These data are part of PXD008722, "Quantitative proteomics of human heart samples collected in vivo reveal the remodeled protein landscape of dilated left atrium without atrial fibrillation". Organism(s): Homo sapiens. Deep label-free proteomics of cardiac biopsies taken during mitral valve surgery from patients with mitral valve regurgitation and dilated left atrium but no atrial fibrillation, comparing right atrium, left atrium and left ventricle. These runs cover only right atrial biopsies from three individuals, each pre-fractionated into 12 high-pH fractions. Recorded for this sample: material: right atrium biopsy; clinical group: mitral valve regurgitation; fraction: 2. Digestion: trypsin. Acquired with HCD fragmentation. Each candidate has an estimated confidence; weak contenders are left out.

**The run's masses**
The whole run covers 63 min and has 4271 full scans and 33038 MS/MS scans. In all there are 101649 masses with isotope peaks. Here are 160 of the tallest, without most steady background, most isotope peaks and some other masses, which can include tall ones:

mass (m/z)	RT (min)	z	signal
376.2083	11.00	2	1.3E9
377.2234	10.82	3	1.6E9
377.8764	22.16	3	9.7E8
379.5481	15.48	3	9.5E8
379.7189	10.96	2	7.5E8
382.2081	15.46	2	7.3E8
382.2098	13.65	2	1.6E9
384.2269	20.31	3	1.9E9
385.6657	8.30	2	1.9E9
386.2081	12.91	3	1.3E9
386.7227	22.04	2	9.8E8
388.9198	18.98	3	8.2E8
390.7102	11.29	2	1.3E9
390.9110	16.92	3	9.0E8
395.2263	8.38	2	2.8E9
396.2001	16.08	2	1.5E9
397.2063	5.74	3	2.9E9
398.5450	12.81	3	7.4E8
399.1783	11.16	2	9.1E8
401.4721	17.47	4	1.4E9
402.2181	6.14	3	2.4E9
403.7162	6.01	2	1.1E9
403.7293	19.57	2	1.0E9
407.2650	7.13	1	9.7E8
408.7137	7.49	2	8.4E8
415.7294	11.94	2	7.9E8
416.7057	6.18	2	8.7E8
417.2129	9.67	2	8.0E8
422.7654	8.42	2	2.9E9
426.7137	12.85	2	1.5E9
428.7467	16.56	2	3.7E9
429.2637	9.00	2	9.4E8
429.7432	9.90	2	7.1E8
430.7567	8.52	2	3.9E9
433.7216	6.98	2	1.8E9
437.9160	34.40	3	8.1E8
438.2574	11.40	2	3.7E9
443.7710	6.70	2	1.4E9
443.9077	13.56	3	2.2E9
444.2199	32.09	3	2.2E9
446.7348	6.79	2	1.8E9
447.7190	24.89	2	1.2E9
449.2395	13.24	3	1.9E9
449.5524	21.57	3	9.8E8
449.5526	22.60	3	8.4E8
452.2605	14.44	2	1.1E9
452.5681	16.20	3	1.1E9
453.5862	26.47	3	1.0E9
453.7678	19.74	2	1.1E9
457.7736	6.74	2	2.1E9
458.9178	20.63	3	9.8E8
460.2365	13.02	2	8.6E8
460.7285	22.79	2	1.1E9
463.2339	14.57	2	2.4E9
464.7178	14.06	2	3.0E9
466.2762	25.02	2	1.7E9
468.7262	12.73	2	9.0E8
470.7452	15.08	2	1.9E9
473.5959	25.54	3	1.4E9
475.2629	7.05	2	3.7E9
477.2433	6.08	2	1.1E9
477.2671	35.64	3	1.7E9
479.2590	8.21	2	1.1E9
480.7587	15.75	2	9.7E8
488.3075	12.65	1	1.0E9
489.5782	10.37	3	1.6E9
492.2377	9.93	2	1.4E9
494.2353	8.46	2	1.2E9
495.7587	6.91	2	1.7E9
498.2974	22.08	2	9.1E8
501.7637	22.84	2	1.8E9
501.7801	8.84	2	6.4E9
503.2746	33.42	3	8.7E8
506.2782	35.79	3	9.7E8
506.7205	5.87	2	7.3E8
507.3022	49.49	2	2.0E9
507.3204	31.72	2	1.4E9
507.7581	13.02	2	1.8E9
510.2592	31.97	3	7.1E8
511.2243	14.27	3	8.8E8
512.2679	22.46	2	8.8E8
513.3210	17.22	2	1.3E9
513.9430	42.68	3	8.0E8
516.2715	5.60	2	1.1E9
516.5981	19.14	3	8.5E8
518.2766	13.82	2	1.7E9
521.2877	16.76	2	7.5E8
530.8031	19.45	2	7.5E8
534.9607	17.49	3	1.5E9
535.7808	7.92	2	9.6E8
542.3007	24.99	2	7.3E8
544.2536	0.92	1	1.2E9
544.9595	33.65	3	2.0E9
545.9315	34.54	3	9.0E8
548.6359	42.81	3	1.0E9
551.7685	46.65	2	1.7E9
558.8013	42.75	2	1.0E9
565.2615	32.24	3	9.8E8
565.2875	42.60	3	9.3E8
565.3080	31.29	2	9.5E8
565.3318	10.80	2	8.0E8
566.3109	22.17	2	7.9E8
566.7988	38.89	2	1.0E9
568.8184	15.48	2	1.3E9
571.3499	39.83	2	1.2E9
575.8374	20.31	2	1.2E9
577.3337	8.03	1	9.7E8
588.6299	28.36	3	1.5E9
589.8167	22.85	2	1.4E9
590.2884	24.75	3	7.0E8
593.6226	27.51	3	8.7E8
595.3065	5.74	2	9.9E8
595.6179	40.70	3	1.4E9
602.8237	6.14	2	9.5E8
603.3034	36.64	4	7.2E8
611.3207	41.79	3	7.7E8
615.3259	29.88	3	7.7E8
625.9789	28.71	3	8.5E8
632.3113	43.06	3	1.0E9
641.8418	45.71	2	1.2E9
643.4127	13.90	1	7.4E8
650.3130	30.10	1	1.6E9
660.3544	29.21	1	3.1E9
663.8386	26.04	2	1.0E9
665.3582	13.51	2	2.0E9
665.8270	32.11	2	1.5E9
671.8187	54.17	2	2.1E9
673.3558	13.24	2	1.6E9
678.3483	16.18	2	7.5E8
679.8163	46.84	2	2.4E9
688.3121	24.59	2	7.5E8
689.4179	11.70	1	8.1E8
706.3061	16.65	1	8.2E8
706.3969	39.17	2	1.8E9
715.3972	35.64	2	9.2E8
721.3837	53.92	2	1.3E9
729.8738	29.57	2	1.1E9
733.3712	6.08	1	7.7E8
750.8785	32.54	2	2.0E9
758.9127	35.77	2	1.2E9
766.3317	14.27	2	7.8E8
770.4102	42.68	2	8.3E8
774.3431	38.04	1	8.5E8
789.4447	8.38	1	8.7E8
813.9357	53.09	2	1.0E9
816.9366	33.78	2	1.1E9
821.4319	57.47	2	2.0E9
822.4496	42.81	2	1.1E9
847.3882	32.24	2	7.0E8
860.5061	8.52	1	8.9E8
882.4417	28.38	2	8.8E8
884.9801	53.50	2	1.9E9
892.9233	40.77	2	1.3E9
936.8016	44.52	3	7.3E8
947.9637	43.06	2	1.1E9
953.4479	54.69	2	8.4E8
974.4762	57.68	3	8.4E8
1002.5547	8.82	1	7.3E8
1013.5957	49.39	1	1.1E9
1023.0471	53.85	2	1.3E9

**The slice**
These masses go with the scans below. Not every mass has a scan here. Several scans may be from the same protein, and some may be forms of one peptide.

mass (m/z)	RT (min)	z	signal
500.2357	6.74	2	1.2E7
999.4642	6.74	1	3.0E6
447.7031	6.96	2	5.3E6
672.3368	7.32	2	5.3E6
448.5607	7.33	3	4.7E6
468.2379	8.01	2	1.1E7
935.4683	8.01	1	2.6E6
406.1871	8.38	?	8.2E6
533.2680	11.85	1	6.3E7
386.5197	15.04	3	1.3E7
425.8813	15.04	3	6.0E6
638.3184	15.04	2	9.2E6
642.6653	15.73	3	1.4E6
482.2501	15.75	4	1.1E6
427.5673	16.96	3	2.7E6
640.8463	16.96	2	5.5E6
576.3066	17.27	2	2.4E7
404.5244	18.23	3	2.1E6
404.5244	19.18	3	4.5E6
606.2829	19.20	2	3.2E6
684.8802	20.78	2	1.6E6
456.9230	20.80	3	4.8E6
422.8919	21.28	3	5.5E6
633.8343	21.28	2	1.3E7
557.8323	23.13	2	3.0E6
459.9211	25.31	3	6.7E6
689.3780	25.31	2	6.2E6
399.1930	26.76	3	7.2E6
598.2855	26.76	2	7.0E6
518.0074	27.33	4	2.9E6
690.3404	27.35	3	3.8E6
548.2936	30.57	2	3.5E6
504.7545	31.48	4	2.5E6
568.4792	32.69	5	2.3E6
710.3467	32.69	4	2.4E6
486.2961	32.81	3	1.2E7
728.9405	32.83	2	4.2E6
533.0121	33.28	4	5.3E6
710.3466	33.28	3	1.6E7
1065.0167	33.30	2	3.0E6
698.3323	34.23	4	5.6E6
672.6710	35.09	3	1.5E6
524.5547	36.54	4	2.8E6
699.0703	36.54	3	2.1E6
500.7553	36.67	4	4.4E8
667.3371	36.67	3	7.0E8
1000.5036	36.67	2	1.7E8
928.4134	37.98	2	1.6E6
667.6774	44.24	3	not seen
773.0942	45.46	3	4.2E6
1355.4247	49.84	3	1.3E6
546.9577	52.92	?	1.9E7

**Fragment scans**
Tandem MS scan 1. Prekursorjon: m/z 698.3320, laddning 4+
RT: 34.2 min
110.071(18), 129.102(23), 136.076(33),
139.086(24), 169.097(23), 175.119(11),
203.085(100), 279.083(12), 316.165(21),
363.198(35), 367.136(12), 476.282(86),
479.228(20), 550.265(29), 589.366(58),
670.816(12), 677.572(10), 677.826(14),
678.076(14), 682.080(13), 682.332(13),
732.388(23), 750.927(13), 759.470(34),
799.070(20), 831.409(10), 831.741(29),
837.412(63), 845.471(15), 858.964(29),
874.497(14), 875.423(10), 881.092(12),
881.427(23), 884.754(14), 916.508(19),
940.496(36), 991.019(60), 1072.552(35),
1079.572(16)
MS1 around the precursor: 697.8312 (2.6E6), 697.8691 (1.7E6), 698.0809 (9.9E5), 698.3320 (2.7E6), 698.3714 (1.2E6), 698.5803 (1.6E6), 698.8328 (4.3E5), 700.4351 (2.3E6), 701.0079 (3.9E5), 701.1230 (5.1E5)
Peak identities: no assignments
Best match: none found

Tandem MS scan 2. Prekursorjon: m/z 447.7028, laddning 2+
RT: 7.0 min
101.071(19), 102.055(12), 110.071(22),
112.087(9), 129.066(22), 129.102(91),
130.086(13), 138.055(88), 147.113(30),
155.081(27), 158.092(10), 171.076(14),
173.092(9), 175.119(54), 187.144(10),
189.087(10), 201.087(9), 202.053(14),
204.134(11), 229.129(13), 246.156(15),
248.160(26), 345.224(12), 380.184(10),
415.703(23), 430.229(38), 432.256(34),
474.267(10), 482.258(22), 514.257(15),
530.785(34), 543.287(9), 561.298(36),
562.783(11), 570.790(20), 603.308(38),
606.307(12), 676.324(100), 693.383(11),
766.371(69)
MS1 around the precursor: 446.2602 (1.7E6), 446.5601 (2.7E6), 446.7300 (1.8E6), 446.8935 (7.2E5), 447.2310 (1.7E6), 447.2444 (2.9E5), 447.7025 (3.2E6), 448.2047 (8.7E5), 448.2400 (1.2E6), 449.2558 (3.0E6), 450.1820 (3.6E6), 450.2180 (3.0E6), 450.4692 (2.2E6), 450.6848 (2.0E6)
Peak identities:
102.055 Imm-E
112.087 Imm-R-NH3
155.081 b2-CH4SO
158.092 y1-NH3
175.119 y1
229.129 y2-NH3
246.156 y2
345.224 y3
415.703 prec-CH4SO^2+
432.256 y4
543.287 y5-H2O
561.298 y5
676.324 y6
Best match: AM[Oxidation]DESVAR - 99%

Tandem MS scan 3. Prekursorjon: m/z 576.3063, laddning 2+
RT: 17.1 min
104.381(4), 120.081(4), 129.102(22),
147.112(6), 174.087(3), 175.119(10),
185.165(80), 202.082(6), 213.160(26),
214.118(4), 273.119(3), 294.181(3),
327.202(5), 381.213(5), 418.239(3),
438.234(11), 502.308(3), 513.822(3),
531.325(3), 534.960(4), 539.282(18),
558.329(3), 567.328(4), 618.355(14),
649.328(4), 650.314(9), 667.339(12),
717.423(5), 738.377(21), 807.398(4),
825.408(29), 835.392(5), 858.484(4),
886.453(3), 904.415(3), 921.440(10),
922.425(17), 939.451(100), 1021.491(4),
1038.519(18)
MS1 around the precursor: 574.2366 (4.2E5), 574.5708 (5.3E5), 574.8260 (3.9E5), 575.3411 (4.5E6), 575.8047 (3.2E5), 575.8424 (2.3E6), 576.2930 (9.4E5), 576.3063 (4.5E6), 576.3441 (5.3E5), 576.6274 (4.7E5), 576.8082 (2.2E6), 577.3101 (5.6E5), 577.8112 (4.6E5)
Peak identities:
120.081 Imm-F
129.102 y1-H2O
147.112 y1
174.087 int(NS-CO)
185.165 a2
202.082 int(NS)
213.160 b2
214.118 int(VN)
273.119 int(NSA)
294.181 y2
327.202 b3
381.213 y3
438.234 y4
539.282 y5
649.328 y6-H2O
650.314 y6-NH3
667.339 y6
738.377 y7
807.398 y8-H2O
825.408 y8
921.440 y9-H2O
922.425 y9-NH3
939.451 y9
1021.491 y10-NH3
1038.519 y10
Best match: IVNSAQTGSFK - 99%

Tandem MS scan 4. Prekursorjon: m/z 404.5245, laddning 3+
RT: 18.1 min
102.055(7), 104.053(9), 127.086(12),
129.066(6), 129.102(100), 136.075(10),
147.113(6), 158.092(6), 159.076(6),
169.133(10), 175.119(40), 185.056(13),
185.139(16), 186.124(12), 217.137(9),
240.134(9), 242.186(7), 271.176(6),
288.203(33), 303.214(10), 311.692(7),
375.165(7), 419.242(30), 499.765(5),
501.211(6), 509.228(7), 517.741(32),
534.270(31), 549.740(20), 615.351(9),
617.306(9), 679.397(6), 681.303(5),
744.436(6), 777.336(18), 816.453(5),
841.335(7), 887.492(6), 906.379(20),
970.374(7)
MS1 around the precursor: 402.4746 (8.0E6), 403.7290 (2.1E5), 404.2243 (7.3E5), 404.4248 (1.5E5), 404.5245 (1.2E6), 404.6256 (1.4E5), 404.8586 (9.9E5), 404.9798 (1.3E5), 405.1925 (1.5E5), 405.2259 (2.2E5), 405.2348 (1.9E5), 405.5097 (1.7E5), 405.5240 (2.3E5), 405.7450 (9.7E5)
Peak identities:
102.055 Imm-E
104.053 Imm-M
158.092 y1-NH3
175.119 y1
242.186 b2
271.176 y2-NH3
288.203 y2
419.242 y3
517.741 y8-CH4SO^2+
534.270 y4
549.740 y8^2+
617.306 y5-CH4SO
681.303 y5
777.336 y6-CH4SO
841.335 y6
906.379 y7-CH4SO
970.374 y7
Best match: LKEC[Carbamidomethyl]M[Oxidation]DMLR - 99%

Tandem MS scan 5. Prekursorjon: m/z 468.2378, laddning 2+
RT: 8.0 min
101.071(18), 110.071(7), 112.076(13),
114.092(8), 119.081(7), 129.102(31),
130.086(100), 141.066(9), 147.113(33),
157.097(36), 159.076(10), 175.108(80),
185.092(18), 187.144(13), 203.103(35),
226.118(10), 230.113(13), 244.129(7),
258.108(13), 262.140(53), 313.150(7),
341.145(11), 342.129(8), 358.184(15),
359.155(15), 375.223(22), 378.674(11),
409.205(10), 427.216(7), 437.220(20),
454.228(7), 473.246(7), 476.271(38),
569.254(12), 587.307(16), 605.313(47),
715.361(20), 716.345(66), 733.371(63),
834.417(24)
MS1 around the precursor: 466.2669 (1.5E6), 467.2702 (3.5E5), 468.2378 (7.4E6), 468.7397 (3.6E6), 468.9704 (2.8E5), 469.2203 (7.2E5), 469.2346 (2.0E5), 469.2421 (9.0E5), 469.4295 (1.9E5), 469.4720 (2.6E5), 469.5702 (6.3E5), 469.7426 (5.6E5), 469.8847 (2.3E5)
Peak identities:
101.071 Imm-Q
129.102 y1-H2O
130.086 y1-NH3
147.113 y1
175.108 a2
185.092 b2-H2O
203.103 b2
230.113 int(TQ)
244.129 y2-H2O
258.108 int(QE)
262.140 y2
313.150 b3-H2O
341.145 int(TQE-H2O)
358.184 y6-H2O^2+
359.155 int(TQE)
375.223 y3
476.271 y4
587.307 y5-H2O
605.313 y5
715.361 y6-H2O
716.345 y6-NH3
733.371 y6
834.417 y7
Best match: TTQETIDK - 99%

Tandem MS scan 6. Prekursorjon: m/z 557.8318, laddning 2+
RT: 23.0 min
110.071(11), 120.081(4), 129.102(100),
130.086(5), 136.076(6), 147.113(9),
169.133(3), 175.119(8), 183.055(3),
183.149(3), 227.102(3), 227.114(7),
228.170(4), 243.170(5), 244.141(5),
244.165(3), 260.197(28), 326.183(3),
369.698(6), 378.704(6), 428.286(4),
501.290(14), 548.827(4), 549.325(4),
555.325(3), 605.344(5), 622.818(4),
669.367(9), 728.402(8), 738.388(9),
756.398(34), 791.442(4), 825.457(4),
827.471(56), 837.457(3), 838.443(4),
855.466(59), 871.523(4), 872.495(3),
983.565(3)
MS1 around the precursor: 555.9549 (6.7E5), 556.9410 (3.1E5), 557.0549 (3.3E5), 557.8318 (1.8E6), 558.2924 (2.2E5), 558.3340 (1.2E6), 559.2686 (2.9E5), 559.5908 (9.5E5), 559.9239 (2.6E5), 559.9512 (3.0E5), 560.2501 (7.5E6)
Peak identities:
227.114 b2-NH3
228.170 int(VK)
243.170 y2-NH3
244.141 b2
260.197 y2
326.183 b6-H2O^2+
369.698 b7-H2O^2+
378.704 b7^2+
428.286 y4-H2O
548.827 prec-H2O^2+
549.325 prec-NH3^2+
555.325 b5
669.367 b6
728.402 a7
738.388 b7-H2O
756.398 b7
827.471 a8
837.457 b8-H2O
838.443 b8-NH3
855.466 b8
871.523 y8
983.565 b9
Best match: SRPLTNSVKL - 99%

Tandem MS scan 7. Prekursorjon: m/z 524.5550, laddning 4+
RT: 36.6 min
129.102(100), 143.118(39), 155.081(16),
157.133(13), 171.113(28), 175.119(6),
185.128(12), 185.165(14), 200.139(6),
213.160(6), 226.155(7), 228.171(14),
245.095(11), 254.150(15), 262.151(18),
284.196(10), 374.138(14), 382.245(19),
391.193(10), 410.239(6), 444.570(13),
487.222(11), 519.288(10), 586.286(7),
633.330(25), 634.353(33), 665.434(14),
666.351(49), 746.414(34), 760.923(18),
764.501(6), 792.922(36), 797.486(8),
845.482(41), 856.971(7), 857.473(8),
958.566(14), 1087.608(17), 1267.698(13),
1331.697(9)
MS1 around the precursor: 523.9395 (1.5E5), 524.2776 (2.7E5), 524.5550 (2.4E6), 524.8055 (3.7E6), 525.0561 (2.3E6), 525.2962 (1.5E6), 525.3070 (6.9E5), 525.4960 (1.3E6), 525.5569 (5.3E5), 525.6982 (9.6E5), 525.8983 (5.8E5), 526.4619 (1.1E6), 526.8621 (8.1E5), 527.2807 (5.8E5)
Peak identities:
143.118 a2
155.081 int(PG)
157.133 int(AI-CO)
171.113 b2
175.119 y1
185.128 int(AI)
185.165 int(IV-CO)
213.160 int(IV)
226.155 int(KP)
228.171 int(VK)
245.095 int(PM[Oxidation])
254.150 int(PGV)
262.151 y2
284.196 b3
374.138 int(PM[Oxidation]E)
382.245 int(VKPG)
391.193 y3
444.570 y11^3+
487.222 int(PM[Oxidation]EI)
519.288 y4
586.286 int(PM[Oxidation]EIV)
633.330 y5
634.353 y11-CH4SO^2+
665.434 b7
666.351 y11^2+
746.414 y6
760.923 y14-CH4SO^2+
764.501 b8
792.922 y14^2+
845.482 y7
856.971 y15^2+
857.473 y15^2+ 13C
958.566 y8
1087.608 y9
1267.698 y11-CH4SO
1331.697 y11
Best match: VAIVKPGVPM[Oxidation]EIVLNKESR - 99%

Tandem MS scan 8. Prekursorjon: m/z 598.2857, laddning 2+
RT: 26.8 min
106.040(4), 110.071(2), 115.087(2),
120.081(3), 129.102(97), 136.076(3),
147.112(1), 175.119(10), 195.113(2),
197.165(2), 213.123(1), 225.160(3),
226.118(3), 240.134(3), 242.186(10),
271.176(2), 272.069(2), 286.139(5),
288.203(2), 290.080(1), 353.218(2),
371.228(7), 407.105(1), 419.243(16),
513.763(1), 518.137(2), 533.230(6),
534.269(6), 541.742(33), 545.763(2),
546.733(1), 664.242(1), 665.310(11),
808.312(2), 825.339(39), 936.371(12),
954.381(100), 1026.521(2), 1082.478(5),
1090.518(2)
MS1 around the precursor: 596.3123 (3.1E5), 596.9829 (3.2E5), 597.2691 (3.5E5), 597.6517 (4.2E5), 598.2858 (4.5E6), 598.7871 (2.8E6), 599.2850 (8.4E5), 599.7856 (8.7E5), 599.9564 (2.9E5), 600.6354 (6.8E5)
Compared with scan 4, this peptide measures about 15.99 Da lighter. Recurring here: scan 4's b2, y1, y2, y3 and y4. Moved by the same mass, divided by the ion's charge: scan 4's y5 to 665.310, y6 to 825.339, y7 to 954.381, y8^2+ to 541.742.
Peak identities:
175.119 y1
225.160 b2-NH3
242.186 b2
271.176 y2-NH3
272.069 int(EC[Carbamidomethyl]-H2O)
288.203 y2
290.080 int(EC[Carbamidomethyl])
353.218 b3-H2O
371.228 b3
407.105 int(C[Carbamidomethyl]MD)
419.243 y3
533.230 y8-NH3^2+
534.269 y4
541.742 y8^2+
665.310 y5
808.312 y6-NH3
825.339 y6
936.371 y7-H2O
954.381 y7
1082.478 y8
Best match: LKEC[Carbamidomethyl]MDMLR - 99%

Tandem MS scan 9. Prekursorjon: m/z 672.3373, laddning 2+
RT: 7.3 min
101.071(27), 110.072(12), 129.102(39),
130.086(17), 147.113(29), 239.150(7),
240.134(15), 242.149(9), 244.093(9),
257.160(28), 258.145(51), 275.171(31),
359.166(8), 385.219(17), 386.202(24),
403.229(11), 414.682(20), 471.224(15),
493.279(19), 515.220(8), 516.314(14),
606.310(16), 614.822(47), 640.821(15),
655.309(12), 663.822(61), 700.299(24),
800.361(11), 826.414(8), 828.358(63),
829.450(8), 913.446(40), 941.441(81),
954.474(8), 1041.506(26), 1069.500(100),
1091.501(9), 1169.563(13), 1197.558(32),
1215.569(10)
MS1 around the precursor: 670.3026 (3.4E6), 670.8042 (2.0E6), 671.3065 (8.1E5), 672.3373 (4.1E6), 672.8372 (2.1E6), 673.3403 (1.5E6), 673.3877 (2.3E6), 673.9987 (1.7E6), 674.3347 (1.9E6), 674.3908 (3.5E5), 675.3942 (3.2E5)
Peak identities:
101.071 Imm-Q
129.102 y1-H2O
130.086 y1-NH3
147.113 y1
242.149 int(QL)
244.093 b2
257.160 y2-H2O
258.145 y2-NH3
275.171 y2
385.219 y3-H2O
386.202 y3-NH3
403.229 y3
414.682 b7^2+
471.224 b8^2+
493.279 y8^2+
515.220 b4
516.314 y4
606.310 y10-NH3^2+
614.822 y10^2+
663.822 prec-NH3^2+
700.299 b6
800.361 a7
828.358 b7
829.450 y7
913.446 a8
941.441 b8
1041.506 a9
1069.500 b9
1169.563 a10
1197.558 b10
Best match: DQDRGQQLQQK - 99%

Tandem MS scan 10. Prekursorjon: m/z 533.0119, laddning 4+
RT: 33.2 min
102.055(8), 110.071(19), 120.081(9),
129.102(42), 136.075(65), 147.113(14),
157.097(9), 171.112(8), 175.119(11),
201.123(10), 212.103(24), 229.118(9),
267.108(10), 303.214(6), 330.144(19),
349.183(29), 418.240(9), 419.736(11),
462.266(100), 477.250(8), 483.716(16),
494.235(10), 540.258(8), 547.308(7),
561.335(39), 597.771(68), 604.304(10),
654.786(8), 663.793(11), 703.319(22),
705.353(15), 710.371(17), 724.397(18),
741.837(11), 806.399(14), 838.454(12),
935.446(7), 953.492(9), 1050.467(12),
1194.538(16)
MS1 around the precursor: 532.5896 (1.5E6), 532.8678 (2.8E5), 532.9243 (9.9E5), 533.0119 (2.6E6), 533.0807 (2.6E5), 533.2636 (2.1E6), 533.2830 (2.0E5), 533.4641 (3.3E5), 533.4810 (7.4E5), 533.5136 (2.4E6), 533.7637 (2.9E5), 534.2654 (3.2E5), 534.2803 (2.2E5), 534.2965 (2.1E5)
Peak identities:
102.055 Imm-E
110.071 Imm-H
136.075 Imm-Y
175.119 y1
201.123 int(LS)
212.103 int(PN)
229.118 int(DL)
267.108 b2
349.183 y3
462.266 y4
483.716 b9^2+
494.235 b4
540.258 b10^2+
561.335 y5
597.771 b11^2+
703.319 b13^2+
724.397 y6
1194.538 b11
Best match: HENLKGGDDLDPNYVLSSR - 99%

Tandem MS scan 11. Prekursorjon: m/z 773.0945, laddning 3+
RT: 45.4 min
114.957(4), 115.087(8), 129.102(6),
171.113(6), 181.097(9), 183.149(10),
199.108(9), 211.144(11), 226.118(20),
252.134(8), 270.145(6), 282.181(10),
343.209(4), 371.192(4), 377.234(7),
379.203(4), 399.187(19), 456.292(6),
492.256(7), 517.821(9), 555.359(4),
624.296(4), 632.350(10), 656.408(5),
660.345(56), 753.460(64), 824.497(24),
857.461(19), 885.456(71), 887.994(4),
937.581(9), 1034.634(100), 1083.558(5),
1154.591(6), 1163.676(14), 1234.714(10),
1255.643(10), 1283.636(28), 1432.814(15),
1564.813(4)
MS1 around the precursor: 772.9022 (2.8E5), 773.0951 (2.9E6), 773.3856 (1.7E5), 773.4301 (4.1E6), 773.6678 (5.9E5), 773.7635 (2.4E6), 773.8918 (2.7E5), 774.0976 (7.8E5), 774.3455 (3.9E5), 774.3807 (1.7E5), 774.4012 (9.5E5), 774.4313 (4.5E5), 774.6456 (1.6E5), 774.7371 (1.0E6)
Peak identities:
171.113 int(TP-CO)
181.097 int(TP-H2O)
183.149 int(PL-CO)
199.108 int(TP)
211.144 int(PL)
226.118 int(PQ)
252.134 int(TPA-H2O)
270.145 int(TPA)
282.181 int(PLA)
343.209 y3
377.234 y7^2+
379.203 b7^2+
399.187 int(PTAE)
456.292 y4
492.256 b4
517.821 y10^2+
555.359 y5
624.296 int(PQPTAE)
632.350 a6
656.408 y6
660.345 b6
753.460 y7
824.497 y8
857.461 a8
885.456 b8
937.581 y9
1034.634 y10
1083.558 b10
1154.591 b11
1163.676 y11
1234.714 y12
1255.643 a12
1283.636 b12
1432.814 y14
1564.813 b15
Best match: RFSTPAPQPTAEPLAPTVLAPR - 99%

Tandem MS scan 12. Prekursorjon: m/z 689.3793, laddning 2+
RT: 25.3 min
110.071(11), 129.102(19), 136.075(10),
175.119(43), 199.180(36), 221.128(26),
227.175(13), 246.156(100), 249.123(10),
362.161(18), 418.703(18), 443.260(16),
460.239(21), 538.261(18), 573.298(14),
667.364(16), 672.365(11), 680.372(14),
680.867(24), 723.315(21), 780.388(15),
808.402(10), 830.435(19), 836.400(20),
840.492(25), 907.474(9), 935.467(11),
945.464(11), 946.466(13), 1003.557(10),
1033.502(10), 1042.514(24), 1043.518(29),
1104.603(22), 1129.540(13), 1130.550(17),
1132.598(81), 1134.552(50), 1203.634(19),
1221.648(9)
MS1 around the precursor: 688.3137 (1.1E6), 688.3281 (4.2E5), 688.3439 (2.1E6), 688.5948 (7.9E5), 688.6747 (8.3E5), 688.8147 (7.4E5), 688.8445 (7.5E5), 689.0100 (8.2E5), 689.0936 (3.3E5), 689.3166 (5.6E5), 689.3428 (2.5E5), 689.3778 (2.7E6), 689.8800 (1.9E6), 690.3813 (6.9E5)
Peak identities:
136.075 Imm-Y
175.119 y1
199.180 a2
227.175 b2
246.156 y2
460.239 y7-NH3^2+
538.261 y4
680.372 prec-H2O^2+
680.867 prec-NH3^2+
780.388 y6
840.492 b7
1003.557 b8
1033.502 y8-NH3
1104.603 a9
1132.598 b9
1134.552 y9-NH3
1203.634 b10
Best match: IITNRLEYEAR - 99%

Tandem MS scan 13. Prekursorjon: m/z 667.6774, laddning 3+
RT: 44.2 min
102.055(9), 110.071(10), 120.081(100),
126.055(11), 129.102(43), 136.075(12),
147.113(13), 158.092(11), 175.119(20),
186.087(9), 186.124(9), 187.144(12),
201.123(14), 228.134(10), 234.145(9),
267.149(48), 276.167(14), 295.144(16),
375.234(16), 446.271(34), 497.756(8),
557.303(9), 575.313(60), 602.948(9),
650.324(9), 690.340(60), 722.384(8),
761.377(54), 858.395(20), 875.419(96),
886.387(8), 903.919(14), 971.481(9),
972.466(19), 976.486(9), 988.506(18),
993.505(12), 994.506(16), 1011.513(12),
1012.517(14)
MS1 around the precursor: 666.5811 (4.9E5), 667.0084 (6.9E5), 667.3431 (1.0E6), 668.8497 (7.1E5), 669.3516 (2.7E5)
Peak identities: no assignments
Best match: unassigned

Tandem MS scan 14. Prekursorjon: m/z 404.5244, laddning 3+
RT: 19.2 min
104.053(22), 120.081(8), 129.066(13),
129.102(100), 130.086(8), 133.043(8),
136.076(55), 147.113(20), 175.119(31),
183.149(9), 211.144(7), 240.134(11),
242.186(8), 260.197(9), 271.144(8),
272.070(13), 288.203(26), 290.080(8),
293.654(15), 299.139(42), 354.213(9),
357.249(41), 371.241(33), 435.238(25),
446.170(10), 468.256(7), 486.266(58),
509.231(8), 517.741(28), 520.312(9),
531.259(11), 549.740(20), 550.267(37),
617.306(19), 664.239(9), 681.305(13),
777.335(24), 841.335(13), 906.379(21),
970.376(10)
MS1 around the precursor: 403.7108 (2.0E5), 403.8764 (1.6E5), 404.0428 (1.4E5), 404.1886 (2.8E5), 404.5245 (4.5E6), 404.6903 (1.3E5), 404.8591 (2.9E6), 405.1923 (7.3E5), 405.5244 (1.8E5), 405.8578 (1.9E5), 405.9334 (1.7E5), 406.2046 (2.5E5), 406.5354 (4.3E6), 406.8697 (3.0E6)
Same precursor as scan 4. A modification may sit on another residue here, which would move the fragments between the two sites. The peaks in common include scan 4's b2, y1, y2, y5, y6, y7 and y8^2+.
Peak identities:
104.053 Imm-M
133.043 Imm-C(cam)
175.119 y1
242.186 b2
288.203 y2
371.241 y3-CH4SO
435.238 y3
486.266 y4-CH4SO
517.741 y8-CH4SO^2+
531.259 b4
549.740 y8^2+
550.267 y4
617.306 y5-CH4SO
681.305 y5
777.335 y6-CH4SO
841.335 y6
906.379 y7-CH4SO
970.376 y7
Best match: LKEC[Carbamidomethyl]MDM[Oxidation]LR - 99%

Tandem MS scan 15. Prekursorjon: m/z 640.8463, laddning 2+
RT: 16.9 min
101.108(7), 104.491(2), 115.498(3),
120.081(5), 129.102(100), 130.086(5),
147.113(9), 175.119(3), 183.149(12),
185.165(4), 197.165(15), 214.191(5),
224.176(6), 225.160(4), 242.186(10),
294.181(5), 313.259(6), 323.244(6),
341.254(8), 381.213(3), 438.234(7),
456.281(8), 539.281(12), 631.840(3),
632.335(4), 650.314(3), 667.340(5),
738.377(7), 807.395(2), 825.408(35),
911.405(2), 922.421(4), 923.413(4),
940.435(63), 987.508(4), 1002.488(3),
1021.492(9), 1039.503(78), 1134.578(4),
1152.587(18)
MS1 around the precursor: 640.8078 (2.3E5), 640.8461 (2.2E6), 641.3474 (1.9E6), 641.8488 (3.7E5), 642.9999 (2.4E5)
Against scan 3, the neutral mass is about 129.08 Da heavier. The peaks in common include scan 3's y1, y2, y3, y4, y5, y6, y7 and y8. Moved by the same mass: that scan's b3 to 456.281 (b4 here).
Peak identities:
101.108 a1
120.081 Imm-F
129.102 y1-H2O
130.086 y1-NH3
147.113 y1
214.191 a2
224.176 b2-H2O
225.160 b2-NH3
242.186 b2
294.181 y2
313.259 a3
323.244 b3-H2O
341.254 b3
381.213 y3
438.234 y4
456.281 b4
539.281 y5
631.840 prec-H2O^2+
632.335 prec-NH3^2+
650.314 y6-NH3
667.340 y6
738.377 y7
807.395 y8-H2O
825.408 y8
922.421 y9-H2O
923.413 y9-NH3
940.435 y9
987.508 b10
1021.492 y10-H2O
1039.503 y10
1134.578 b11
1152.587 y11
Best match: KIVN[Deamidated]SAQTGSFK - 99%

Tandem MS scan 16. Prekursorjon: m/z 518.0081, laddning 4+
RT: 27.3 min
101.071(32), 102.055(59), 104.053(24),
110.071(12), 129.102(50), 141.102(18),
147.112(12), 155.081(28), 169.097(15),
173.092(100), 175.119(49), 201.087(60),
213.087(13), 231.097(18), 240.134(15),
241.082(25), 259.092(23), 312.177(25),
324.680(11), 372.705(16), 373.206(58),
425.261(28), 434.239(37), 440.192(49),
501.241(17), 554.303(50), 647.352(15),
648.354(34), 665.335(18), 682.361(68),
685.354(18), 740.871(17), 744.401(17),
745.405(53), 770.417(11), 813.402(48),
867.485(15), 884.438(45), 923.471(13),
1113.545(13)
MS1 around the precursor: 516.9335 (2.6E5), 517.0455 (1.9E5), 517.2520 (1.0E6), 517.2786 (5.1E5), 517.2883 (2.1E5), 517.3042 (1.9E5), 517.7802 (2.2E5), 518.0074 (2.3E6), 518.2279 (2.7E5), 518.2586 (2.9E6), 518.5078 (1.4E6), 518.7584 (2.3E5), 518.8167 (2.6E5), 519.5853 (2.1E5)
Peak identities:
101.071 Imm-Q
102.055 Imm-E
104.053 Imm-M
110.071 Imm-H
173.092 a2
175.119 y1
201.087 b2
231.097 int(EE-CO)
241.082 int(EE-H2O)
259.092 int(EE)
312.177 y2
425.261 y3
554.303 y4
665.335 y5-NH3
682.361 y5
685.354 y11^2+
740.871 y12-NH3^2+
813.402 y6
884.438 y7
1113.545 y9
Best match: AEEEIQKQTQAMQELHR - 99%

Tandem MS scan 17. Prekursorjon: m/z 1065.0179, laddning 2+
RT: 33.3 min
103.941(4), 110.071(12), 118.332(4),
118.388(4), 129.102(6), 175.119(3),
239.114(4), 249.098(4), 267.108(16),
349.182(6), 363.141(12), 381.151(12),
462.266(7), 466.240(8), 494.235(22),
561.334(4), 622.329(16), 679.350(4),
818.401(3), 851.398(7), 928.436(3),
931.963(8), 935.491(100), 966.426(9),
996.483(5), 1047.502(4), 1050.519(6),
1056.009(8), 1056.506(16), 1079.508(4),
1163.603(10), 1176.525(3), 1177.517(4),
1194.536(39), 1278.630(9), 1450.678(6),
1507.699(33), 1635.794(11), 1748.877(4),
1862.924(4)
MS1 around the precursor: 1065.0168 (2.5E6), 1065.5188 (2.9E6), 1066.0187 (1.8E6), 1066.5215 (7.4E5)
The same neutral mass as scan 10, in a different charge state and at about the same time. The peaks in common include that scan's b2, b4, b11, y1, y3, y4 and y5.
Peak identities:
110.071 Imm-H
175.119 y1
239.114 a2
249.098 b2-H2O
267.108 b2
349.182 y3
363.141 b3-H2O
381.151 b3
462.266 y4
466.240 a4
494.235 b4
561.334 y5
622.329 b5
679.350 b6
818.401 y15^2+
851.398 b8
931.963 y17^2+
935.491 y8
966.426 b9
996.483 y18^2+
1050.519 y9
1056.009 prec-H2O^2+
1056.506 prec-NH3^2+
1079.508 b10
1163.603 y10
1176.525 b11-H2O
1177.517 b11-NH3
1194.536 b11
1278.630 y11
1450.678 y13
1507.699 y14
1635.794 y15
1748.877 y16
1862.924 y17
Best match: HENLKGGDDLDPNYVLSSR - 99%

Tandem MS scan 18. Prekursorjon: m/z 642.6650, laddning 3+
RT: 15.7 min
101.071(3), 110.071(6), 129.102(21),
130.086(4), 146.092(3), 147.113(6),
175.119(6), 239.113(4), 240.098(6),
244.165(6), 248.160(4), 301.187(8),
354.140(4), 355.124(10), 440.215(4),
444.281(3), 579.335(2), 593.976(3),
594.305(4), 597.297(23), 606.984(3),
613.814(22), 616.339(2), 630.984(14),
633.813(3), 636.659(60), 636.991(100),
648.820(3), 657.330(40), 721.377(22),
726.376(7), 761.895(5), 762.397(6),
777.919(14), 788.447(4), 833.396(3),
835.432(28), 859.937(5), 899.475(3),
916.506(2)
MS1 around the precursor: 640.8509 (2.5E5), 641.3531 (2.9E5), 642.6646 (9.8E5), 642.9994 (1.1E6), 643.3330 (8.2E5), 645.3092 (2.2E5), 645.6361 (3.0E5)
Peak identities:
101.071 a1
175.119 y1
239.113 b2-H2O
240.098 b2-NH3
354.140 b3-H2O
355.124 b3-NH3
613.814 y11^2+
616.339 y6
636.659 prec-H2O^3+
636.991 prec-NH3^3+
648.820 y12-NH3^2+
657.330 y12^2+
721.377 y13^2+
777.919 y14^2+
835.432 y15^2+
Best match: QQDLKSPNQRDEIAGAR - 99%

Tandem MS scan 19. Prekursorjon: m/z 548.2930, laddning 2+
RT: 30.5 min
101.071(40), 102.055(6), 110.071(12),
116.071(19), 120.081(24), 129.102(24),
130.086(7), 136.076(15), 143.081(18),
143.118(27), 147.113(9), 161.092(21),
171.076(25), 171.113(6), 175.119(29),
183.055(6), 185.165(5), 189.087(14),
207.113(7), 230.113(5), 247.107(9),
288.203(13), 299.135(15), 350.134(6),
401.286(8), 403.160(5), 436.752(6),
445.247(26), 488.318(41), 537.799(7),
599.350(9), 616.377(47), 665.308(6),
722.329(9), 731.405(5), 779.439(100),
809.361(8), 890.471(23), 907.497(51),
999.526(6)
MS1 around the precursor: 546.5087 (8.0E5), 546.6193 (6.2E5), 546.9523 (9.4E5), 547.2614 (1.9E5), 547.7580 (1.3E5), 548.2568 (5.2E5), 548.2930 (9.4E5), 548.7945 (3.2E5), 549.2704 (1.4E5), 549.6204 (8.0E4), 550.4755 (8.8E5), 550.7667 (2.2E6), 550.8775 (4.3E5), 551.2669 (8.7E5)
Peak identities:
101.071 Imm-Q
136.076 Imm-Y
161.092 a2
171.076 b2-H2O
175.119 y1
189.087 b2
230.113 int(TQ)
288.203 y2
299.135 b3-H2O
401.286 y3
445.247 y7-H2O^2+
488.318 y4
599.350 y5-NH3
616.377 y5
779.439 y6
890.471 y7-NH3
907.497 y7
Best match: STQYQSLLR - 99%

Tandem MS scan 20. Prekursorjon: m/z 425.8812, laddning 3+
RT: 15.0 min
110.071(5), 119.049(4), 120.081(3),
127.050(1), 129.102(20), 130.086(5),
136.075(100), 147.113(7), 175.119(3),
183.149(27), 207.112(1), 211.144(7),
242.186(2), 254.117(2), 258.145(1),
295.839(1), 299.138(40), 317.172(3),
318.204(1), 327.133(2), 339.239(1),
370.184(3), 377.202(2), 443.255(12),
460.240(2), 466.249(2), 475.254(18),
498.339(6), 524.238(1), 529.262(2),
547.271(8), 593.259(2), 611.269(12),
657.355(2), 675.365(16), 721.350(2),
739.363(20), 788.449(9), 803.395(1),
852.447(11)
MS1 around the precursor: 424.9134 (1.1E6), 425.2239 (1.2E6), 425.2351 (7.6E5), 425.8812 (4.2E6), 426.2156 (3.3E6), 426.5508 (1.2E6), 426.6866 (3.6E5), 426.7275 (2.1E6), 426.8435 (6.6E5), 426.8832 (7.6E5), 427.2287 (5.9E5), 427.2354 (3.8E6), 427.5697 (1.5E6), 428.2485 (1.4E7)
Peak identities:
129.102 y1-H2O
130.086 y1-NH3
136.075 Imm-Y
147.113 y1
183.149 int(PL-CO)
211.144 int(PL)
242.186 int(LK)
258.145 y2-H2O
299.138 a2
317.172 y8^3+
327.133 b2
339.239 int(PLK)
370.184 y6^2+
377.202 y3
443.255 y8-CH4SO^2+
460.240 y4-CH4SO
466.249 y8-H2O^2+
475.254 y8^2+
524.238 y4
547.271 y5-CH4SO
593.259 y5-H2O
611.269 y5
675.365 y6-CH4SO
721.350 y6-H2O
739.363 y6
788.449 y7-CH4SO
852.447 y7
Best match: YYPLKSM[Oxidation]TEK - 99%

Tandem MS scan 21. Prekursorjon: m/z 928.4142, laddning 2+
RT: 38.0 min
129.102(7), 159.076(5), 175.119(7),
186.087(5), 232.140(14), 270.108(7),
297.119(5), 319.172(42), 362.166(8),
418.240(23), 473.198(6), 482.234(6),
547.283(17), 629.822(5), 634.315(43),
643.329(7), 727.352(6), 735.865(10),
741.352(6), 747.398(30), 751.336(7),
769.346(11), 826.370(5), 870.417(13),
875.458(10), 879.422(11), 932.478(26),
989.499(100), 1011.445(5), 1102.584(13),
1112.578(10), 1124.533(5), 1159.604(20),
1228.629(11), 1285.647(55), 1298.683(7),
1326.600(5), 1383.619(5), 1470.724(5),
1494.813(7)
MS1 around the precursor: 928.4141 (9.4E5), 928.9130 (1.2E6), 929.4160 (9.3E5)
Peak identities:
159.076 b2
175.119 y1
186.087 int(GQ)
232.140 y2
270.108 b3-H2O
319.172 y3
418.240 y4
473.198 b5
547.283 y5
634.315 y6
643.329 y14-H3PO4^2+
735.865 y16-H3PO4^2+
747.398 y7
769.346 b9-H3PO4
826.370 b10-H3PO4
875.458 y8
879.422 prec-H3PO4^2+
932.478 y9
989.499 y10
1011.445 b12-H3PO4
1102.584 y11
1124.533 b13-H3PO4
1159.604 y12
1228.629 y13-H3PO4
1285.647 y14-H3PO4
1326.600 y13
1383.619 y14
1470.724 y16-H3PO4
Best match: ASEGQGS[Phospho]GLGGQLSEVSGR - 99%

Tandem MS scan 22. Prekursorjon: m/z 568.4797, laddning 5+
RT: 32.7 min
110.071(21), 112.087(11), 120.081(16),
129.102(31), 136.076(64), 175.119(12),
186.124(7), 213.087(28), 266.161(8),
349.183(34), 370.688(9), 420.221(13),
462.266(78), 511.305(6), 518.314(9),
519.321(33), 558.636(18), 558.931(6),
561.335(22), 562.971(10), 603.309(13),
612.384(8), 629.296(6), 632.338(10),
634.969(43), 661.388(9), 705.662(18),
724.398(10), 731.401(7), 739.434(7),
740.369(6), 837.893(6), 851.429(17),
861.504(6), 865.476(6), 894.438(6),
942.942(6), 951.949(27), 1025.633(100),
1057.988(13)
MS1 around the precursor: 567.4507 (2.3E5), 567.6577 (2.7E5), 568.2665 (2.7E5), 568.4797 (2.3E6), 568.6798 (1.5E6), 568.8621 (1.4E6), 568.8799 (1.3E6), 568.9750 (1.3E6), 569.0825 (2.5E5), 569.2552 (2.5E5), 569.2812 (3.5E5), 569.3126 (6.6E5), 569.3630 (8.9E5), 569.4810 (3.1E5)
Against scan 17, this peptide measures about 709.34 Da heavier. Shared peaks include scan 17's y1, y3, y4 and y5.
Peak identities:
110.071 Imm-H
112.087 Imm-R-NH3
136.076 Imm-Y
175.119 y1
186.124 int(KG)
213.087 int(DP)
266.161 b2
349.183 y3
462.266 y4
558.931 b15^3+
561.335 y5
634.969 b17^3+
705.662 b19^3+
724.398 y6
837.893 b15^2+
894.438 b16^2+
942.942 b17-H2O^2+
951.949 b17^2+
1057.988 b19^2+
Best match: HKTDLNHENLKGGDDLDPN[Deamidated]YVLSSR - 85%

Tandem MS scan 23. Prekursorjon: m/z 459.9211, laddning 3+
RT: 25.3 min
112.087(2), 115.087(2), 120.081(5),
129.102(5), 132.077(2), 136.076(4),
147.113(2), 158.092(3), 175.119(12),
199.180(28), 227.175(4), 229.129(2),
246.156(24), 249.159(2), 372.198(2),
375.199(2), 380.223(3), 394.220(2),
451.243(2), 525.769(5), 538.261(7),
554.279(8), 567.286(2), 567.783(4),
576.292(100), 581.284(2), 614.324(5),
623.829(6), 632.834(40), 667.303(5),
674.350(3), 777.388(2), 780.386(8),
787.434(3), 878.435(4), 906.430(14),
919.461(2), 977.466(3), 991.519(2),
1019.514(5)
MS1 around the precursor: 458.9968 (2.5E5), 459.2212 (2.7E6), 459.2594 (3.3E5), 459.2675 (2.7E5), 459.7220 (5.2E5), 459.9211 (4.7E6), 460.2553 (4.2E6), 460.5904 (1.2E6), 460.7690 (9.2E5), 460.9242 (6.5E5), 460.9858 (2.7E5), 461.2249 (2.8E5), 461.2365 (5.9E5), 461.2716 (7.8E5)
The same neutral mass as scan 12, in a different charge state and at about the same time. Recurring here: scan 12's b2, y1, y2, y4 and y6.
Peak identities:
112.087 Imm-R-NH3
136.076 Imm-Y
158.092 y1-NH3
175.119 y1
199.180 a2
227.175 b2
229.129 y2-NH3
246.156 y2
372.198 int(TNR)
375.199 y3
525.769 y8^2+
538.261 y4
567.286 y9-H2O^2+
567.783 y9-NH3^2+
576.292 y9^2+
623.829 y10-H2O^2+
632.834 y10^2+
667.303 y5
780.386 y6
919.461 y7-NH3
Best match: IITNRLEYEAR - 99%

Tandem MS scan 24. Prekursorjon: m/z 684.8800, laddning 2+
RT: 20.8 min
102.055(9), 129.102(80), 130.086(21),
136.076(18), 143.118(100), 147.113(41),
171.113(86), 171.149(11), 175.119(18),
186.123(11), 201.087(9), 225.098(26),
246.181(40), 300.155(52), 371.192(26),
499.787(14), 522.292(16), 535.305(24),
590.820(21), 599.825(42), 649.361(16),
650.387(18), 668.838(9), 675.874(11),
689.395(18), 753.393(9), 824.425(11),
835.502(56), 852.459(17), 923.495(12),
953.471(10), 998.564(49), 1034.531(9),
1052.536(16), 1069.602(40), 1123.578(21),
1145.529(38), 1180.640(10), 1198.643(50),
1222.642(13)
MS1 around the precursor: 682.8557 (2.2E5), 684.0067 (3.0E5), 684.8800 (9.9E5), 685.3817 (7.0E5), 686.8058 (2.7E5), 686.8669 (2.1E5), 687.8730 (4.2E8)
Peak identities:
102.055 Imm-E
129.102 y1-H2O
130.086 y1-NH3
136.076 Imm-Y
143.118 a2
147.113 y1
171.113 b2
186.123 int(GK)
201.087 int(EA)
246.181 y2
300.155 b3
371.192 b4
499.787 y8^2+
522.292 y4
535.305 y9^2+
590.820 y10-H2O^2+
599.825 y10^2+
649.361 y11^2+
650.387 y5
675.874 prec-H2O^2+
835.502 y7
998.564 y8
1069.602 y9
1123.578 b10
1180.640 y10-H2O
1198.643 y10
1222.642 b11
Best match: AVEAYGKKFEVK - 99%

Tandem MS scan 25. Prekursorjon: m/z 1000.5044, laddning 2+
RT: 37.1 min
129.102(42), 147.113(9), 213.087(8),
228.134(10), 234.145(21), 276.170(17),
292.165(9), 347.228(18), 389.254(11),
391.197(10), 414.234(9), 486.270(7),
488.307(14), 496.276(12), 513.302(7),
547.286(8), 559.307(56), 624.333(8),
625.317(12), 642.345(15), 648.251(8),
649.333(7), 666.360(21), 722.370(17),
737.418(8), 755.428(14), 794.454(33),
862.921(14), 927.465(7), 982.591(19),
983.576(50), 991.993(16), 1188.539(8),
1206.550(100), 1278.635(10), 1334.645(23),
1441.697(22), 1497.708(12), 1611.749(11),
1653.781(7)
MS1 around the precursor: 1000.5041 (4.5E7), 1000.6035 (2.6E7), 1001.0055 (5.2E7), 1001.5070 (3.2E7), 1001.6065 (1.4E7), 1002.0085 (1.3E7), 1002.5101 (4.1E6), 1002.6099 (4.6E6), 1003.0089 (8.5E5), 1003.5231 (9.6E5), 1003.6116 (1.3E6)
Peak identities:
129.102 y1-H2O
147.113 y1
213.087 int(PD)
228.134 int(LN)
234.145 y2
276.170 b2
292.165 int(YK)
347.228 y3
389.254 b3
391.197 int(LNY)
486.270 b4-NH3
559.307 y5
648.251 int(PEEEY)
649.333 b5-NH3
666.360 b5
722.370 y6
794.454 b6
862.921 y14^2+
991.993 prec-NH3^2+
1188.539 y10-H2O
1206.550 y10
1278.635 b10
1334.645 y11
1441.697 b11
1497.708 y12
1611.749 y13
1653.781 b13
Best match: FKLNYKPEEEYPDLSK - 99%

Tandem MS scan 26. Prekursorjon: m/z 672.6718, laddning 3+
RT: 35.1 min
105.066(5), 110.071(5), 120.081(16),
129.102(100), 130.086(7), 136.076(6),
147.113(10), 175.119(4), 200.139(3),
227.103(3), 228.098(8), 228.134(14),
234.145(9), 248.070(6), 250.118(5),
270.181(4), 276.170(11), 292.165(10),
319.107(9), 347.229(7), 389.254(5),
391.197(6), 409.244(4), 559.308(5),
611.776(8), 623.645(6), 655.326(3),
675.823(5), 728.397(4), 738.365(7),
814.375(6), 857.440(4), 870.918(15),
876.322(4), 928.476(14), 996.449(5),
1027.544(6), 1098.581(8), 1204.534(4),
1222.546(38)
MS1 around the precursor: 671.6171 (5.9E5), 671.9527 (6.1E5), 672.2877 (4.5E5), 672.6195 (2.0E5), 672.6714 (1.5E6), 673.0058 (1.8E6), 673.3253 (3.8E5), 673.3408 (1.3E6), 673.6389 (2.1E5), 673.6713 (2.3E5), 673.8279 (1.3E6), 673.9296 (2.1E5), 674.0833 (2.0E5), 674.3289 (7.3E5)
Peak identities:
120.081 Imm-F
129.102 y1-H2O
130.086 y1-NH3
136.076 Imm-Y
147.113 y1
234.145 y2
276.170 b2
347.229 y3
389.254 b3
391.197 int(LNY)
611.776 y10^2+
623.645 y15^3+
675.823 y11^2+
738.365 y6
814.375 y13^2+
870.918 y14^2+
996.449 y8
1204.534 y10-H2O
1222.546 y10
Best match: FKLNYKPEEEYP[Oxidation]DLSK - 35%

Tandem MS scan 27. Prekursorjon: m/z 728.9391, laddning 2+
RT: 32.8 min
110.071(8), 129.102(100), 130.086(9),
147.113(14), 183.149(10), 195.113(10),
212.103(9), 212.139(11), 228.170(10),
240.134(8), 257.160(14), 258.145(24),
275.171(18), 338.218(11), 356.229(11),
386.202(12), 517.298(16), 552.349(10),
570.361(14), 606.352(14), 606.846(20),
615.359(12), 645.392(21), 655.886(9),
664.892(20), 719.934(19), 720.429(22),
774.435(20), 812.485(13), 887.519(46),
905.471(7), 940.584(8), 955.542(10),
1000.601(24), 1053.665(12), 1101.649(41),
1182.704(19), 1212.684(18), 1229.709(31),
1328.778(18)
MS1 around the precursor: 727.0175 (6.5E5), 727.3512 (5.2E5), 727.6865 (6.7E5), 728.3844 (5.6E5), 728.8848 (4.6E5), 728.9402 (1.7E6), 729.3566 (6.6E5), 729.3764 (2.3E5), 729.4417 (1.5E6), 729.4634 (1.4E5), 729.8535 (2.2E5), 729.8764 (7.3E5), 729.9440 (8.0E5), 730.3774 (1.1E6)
Peak identities:
129.102 y1-H2O
130.086 y1-NH3
147.113 y1
228.170 b2
257.160 y2-H2O
258.145 y2-NH3
275.171 y2
338.218 b3-H2O
356.229 b3
386.202 y3-H2O
517.298 y4
552.349 b5-H2O
570.361 b5
606.352 y10-H2O^2+
606.846 y10-NH3^2+
615.359 y10^2+
645.392 y5
655.886 b11^2+
664.892 y11^2+
719.934 prec-H2O^2+
720.429 prec-NH3^2+
774.435 y6
812.485 b7
887.519 y7
940.584 b8
1000.601 y8
1053.665 b9
1101.649 y9
1182.704 b10
1212.684 y10-NH3
1229.709 y10
1328.778 y11
Best match: KVQTILEKLEQK - 99%

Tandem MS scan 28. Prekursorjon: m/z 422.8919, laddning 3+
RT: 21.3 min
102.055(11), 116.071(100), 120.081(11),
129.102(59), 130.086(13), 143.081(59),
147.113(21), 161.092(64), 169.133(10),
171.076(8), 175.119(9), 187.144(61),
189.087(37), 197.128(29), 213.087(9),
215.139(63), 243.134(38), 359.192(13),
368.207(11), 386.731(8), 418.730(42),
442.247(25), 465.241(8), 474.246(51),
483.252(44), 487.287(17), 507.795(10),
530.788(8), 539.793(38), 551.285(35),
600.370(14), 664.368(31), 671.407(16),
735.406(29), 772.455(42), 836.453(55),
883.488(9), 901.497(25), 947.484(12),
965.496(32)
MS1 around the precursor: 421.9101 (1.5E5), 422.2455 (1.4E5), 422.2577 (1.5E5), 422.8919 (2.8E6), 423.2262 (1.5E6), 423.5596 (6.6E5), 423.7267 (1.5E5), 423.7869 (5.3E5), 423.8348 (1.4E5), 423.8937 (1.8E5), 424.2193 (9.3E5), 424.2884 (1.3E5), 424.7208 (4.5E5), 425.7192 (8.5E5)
Peak identities:
102.055 Imm-E
129.102 y1-H2O
130.086 y1-NH3
147.113 y1
161.092 a2
171.076 b2-H2O
187.144 int(TI-CO)
189.087 b2
197.128 int(TI-H2O)
215.139 int(TI)
243.134 int(IE)
359.192 y3-CH4SO
368.207 y6^2+
386.731 y7-CH4SO^2+
418.730 y7^2+
474.246 y8-H2O^2+
483.252 y8^2+
487.287 y4-CH4SO
507.795 y9-CH4SO^2+
530.788 y9-H2O^2+
539.793 y9^2+
551.285 y4
600.370 y5-CH4SO
664.368 y5
671.407 y6-CH4SO
735.406 y6
772.455 y7-CH4SO
836.453 y7
901.497 y8-CH4SO
947.484 y8-H2O
965.496 y8
Best match: STIETALKM[Oxidation]EK - 99%

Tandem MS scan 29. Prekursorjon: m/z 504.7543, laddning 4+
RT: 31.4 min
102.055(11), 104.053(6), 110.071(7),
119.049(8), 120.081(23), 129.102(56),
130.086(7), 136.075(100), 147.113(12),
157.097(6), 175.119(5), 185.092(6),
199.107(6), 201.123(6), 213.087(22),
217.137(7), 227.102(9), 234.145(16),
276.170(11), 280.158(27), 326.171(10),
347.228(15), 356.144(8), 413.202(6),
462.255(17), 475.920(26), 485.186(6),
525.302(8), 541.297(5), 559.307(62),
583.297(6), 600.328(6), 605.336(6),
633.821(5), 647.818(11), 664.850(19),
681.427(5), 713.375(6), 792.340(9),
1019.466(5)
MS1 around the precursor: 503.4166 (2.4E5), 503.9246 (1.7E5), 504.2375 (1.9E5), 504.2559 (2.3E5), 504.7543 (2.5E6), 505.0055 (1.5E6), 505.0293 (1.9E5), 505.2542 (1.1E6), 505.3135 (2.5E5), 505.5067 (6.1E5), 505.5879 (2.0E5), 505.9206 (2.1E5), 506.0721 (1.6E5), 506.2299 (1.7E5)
Relative to scan 25, this peptide measures about 15.99 Da heavier. Shared peaks include scan 25's b2, y1, y2, y3 and y5.
Peak identities:
102.055 Imm-E
120.081 Imm-F
129.102 y1-H2O
130.086 y1-NH3
136.075 Imm-Y
147.113 y1
185.092 int(PD-CO)
201.123 int(LS)
213.087 int(PD)
234.145 y2
276.170 b2
280.158 y5^2+
326.171 int(PDL)
347.228 y3
413.202 int(PDLS)
462.255 y4
541.297 y5-H2O
559.307 y5
583.297 b9^2+
647.818 b10^2+
Best match: FKLNYKP[Oxidation]EEEYPDLSK - 65%

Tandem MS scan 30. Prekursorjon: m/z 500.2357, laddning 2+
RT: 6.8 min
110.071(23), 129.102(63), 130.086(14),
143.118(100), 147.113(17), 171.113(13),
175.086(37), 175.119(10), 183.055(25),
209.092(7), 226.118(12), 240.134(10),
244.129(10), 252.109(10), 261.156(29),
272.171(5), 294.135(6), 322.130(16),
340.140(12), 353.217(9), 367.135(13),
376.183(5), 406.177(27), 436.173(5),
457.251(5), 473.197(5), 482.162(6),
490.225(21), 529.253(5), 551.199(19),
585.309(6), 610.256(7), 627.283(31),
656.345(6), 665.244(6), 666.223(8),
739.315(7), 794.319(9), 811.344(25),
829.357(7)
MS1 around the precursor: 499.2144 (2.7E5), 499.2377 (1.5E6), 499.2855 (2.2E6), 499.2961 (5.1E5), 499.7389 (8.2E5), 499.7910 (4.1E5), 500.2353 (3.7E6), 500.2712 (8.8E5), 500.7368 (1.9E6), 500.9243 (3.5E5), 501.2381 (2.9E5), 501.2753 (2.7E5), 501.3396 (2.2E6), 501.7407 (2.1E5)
Peak identities:
110.071 Imm-H
129.102 y1-H2O
130.086 y1-NH3
143.118 a2
147.113 y1
171.113 b2
244.129 y2-NH3
252.109 int(HN)
261.156 y2
340.140 int(W[Oxidation]H)
367.135 int(HND)
376.183 y3
406.177 y6-H2O^2+
473.197 y4-NH3
490.225 y4
610.256 y5-NH3
627.283 y5
739.315 b6
811.344 y6-H2O
829.357 y6
Best match: GIW[Oxidation]HNDNK - 90%

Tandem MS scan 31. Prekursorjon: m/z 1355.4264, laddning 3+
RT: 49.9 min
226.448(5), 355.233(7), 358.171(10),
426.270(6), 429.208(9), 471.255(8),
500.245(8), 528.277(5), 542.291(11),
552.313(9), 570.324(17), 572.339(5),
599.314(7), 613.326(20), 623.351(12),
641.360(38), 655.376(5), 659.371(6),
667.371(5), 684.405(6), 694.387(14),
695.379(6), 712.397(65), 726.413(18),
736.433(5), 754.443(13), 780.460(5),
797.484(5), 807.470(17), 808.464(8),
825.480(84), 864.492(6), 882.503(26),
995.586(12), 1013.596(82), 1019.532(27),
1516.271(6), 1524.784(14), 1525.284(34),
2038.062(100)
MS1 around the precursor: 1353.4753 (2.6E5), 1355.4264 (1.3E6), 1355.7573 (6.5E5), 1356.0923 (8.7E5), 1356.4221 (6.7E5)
Peak identities: no assignments
Best match: unassigned

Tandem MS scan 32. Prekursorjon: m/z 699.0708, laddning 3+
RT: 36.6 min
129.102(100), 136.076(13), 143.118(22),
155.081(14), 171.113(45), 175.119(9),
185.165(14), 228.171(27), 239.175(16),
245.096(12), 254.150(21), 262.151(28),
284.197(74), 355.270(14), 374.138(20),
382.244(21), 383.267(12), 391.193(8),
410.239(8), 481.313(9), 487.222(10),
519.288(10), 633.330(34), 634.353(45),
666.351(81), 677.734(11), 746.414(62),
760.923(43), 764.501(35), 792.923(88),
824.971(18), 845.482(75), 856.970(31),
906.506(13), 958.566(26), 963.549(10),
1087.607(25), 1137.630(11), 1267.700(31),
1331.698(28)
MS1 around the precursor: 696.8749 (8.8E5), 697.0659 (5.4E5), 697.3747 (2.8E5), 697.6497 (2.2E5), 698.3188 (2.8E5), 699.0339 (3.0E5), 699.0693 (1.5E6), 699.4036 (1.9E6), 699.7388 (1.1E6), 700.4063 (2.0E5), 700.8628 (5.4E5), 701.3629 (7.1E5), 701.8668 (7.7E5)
The same neutral mass as scan 7, at another charge and at about the same time. The peaks in common include that scan's y6, y7, y8, y9, y11, y11^2+, y14^2+ and y15^2+.
Peak identities:
143.118 a2
155.081 int(PG)
171.113 b2
175.119 y1
228.171 int(VK)
245.096 int(PM[Oxidation])
254.150 int(PGV)
262.151 y2
284.197 b3
355.270 a4
374.138 int(PM[Oxidation]E)
382.244 int(VKPG)
383.267 b4
391.193 y3
487.222 int(PM[Oxidation]EI)
519.288 y4
633.330 y5
634.353 y11-CH4SO^2+
666.351 y11^2+
677.734 prec-CH4SO^3+
746.414 y6
760.923 y14-CH4SO^2+
764.501 b8
792.923 y14^2+
824.971 y15-CH4SO^2+
845.482 y7
856.970 y15^2+
906.506 y16^2+
958.566 y8
1087.607 y9
1137.630 b11
1267.700 y11-CH4SO
1331.698 y11
Best match: VAIVKPGVPM[Oxidation]EIVLNKESR - 99%

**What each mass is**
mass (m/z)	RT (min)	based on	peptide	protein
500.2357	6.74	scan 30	GIW[Oxidation]HNDNK	CKM (or a close relative)
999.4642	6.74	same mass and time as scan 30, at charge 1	GIW[Oxidation]HNDNK	CKM (or a close relative)
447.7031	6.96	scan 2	AM[Oxidation]DESVAR	RDH14
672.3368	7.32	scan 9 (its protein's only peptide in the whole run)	DQDRGQQLQQK	SCRN2 (rests on one peptide)
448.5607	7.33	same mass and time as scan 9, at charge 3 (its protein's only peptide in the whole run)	DQDRGQQLQQK	SCRN2 (rests on one peptide)
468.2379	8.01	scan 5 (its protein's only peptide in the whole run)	TTQETIDK	ADIRF (rests on one peptide)
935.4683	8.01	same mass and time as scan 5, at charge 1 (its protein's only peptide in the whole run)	TTQETIDK	ADIRF (rests on one peptide)
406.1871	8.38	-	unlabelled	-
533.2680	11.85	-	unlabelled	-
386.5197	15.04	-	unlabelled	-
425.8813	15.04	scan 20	YYPLKSM[Oxidation]TEK	CKM
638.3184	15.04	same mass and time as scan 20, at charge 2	YYPLKSM[Oxidation]TEK	CKM
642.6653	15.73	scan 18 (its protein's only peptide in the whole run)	QQDLKSPNQRDEIAGAR	CTNNA3 (rests on one peptide)
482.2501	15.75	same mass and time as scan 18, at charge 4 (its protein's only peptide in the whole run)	QQDLKSPNQRDEIAGAR	CTNNA3 (rests on one peptide)
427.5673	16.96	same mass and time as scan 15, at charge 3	KIVN[Deamidated]SAQTGSFK	ATP5MG
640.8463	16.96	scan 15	KIVN[Deamidated]SAQTGSFK	ATP5MG
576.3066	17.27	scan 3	IVNSAQTGSFK	ATP5MG
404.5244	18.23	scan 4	LKEC[Carbamidomethyl]M[Oxidation]DMLR	GLS
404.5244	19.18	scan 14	LKEC[Carbamidomethyl]MDM[Oxidation]LR	GLS
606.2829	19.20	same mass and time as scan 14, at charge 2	LKEC[Carbamidomethyl]MDM[Oxidation]LR	GLS
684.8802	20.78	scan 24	AVEAYGKKFEVK	SGCD (or a close relative)
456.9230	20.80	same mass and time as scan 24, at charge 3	AVEAYGKKFEVK	SGCD (or a close relative)
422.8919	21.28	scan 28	STIETALKM[Oxidation]EK	TACO1
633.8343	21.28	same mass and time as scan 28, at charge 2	STIETALKM[Oxidation]EK	TACO1
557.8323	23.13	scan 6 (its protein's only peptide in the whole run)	SRPLTNSVKL	TTC19 (rests on one peptide)
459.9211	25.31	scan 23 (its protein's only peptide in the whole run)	IITNRLEYEAR	PCYT2 (rests on one peptide)
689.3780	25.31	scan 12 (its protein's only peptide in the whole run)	IITNRLEYEAR	PCYT2 (rests on one peptide)
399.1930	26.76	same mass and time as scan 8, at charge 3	LKEC[Carbamidomethyl]MDMLR	GLS
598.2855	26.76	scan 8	LKEC[Carbamidomethyl]MDMLR	GLS
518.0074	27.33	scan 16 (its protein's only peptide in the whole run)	AEEEIQKQTQAMQELHR	GIMAP4 (rests on one peptide)
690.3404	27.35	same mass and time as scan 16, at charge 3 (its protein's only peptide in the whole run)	AEEEIQKQTQAMQELHR	GIMAP4 (rests on one peptide)
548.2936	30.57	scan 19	STQYQSLLR	DST
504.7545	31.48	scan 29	FKLNYKP[Oxidation]EEEYPDLSK (uncertain)	CKM, if the peptide is right
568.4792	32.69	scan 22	HKTDLNHENLKGGDDLDPN[Deamidated]YVLSSR	CKM
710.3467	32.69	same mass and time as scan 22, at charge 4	HKTDLNHENLKGGDDLDPN[Deamidated]YVLSSR	CKM
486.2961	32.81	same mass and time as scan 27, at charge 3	KVQTILEKLEQK	BAG3
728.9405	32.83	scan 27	KVQTILEKLEQK	BAG3
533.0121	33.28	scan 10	HENLKGGDDLDPNYVLSSR	CKM
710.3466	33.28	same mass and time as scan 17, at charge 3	HENLKGGDDLDPNYVLSSR	CKM
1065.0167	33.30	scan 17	HENLKGGDDLDPNYVLSSR	CKM
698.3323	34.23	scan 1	unlabelled	-
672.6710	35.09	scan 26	FKLNYKPEEEYP[Oxidation]DLSK (only a guess)	CKM, if the peptide is right
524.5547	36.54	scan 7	VAIVKPGVPM[Oxidation]EIVLNKESR	HYOU1
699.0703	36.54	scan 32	VAIVKPGVPM[Oxidation]EIVLNKESR	HYOU1
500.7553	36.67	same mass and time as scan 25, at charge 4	FKLNYKPEEEYPDLSK	CKM
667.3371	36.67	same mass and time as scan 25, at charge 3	FKLNYKPEEEYPDLSK	CKM
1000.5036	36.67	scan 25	FKLNYKPEEEYPDLSK	CKM
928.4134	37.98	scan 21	ASEGQGS[Phospho]GLGGQLSEVSGR	SYNPO2L
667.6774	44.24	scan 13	unlabelled	-
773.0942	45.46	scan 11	RFSTPAPQPTAEPLAPTVLAPR	SYNPO2L
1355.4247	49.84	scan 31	unlabelled	-
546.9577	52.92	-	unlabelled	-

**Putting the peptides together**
- Scans 3 and 15: 2 peptides of ATP synthase F(0) complex subunit g, mitochondrial (ATP5MG, O75964). These scans cover residues 55-66 of its 103 residues.
- Scans 10, 17, 20, 22, 25 and 30: 5 peptides of Creatine kinase M-type (CKM, P06732). These scans cover residues 10-25, 106-130, 173-182 and 216-223 of its 381 residues. 1 of the peptides could also come from a close relative. Scans 26 and 29 may belong here too.
- Scans 11 and 21: 2 peptides of Synaptopodin 2-like protein (SYNPO2L, Q9H987). These scans cover residues 368-386 and 889-910 of its 977 residues.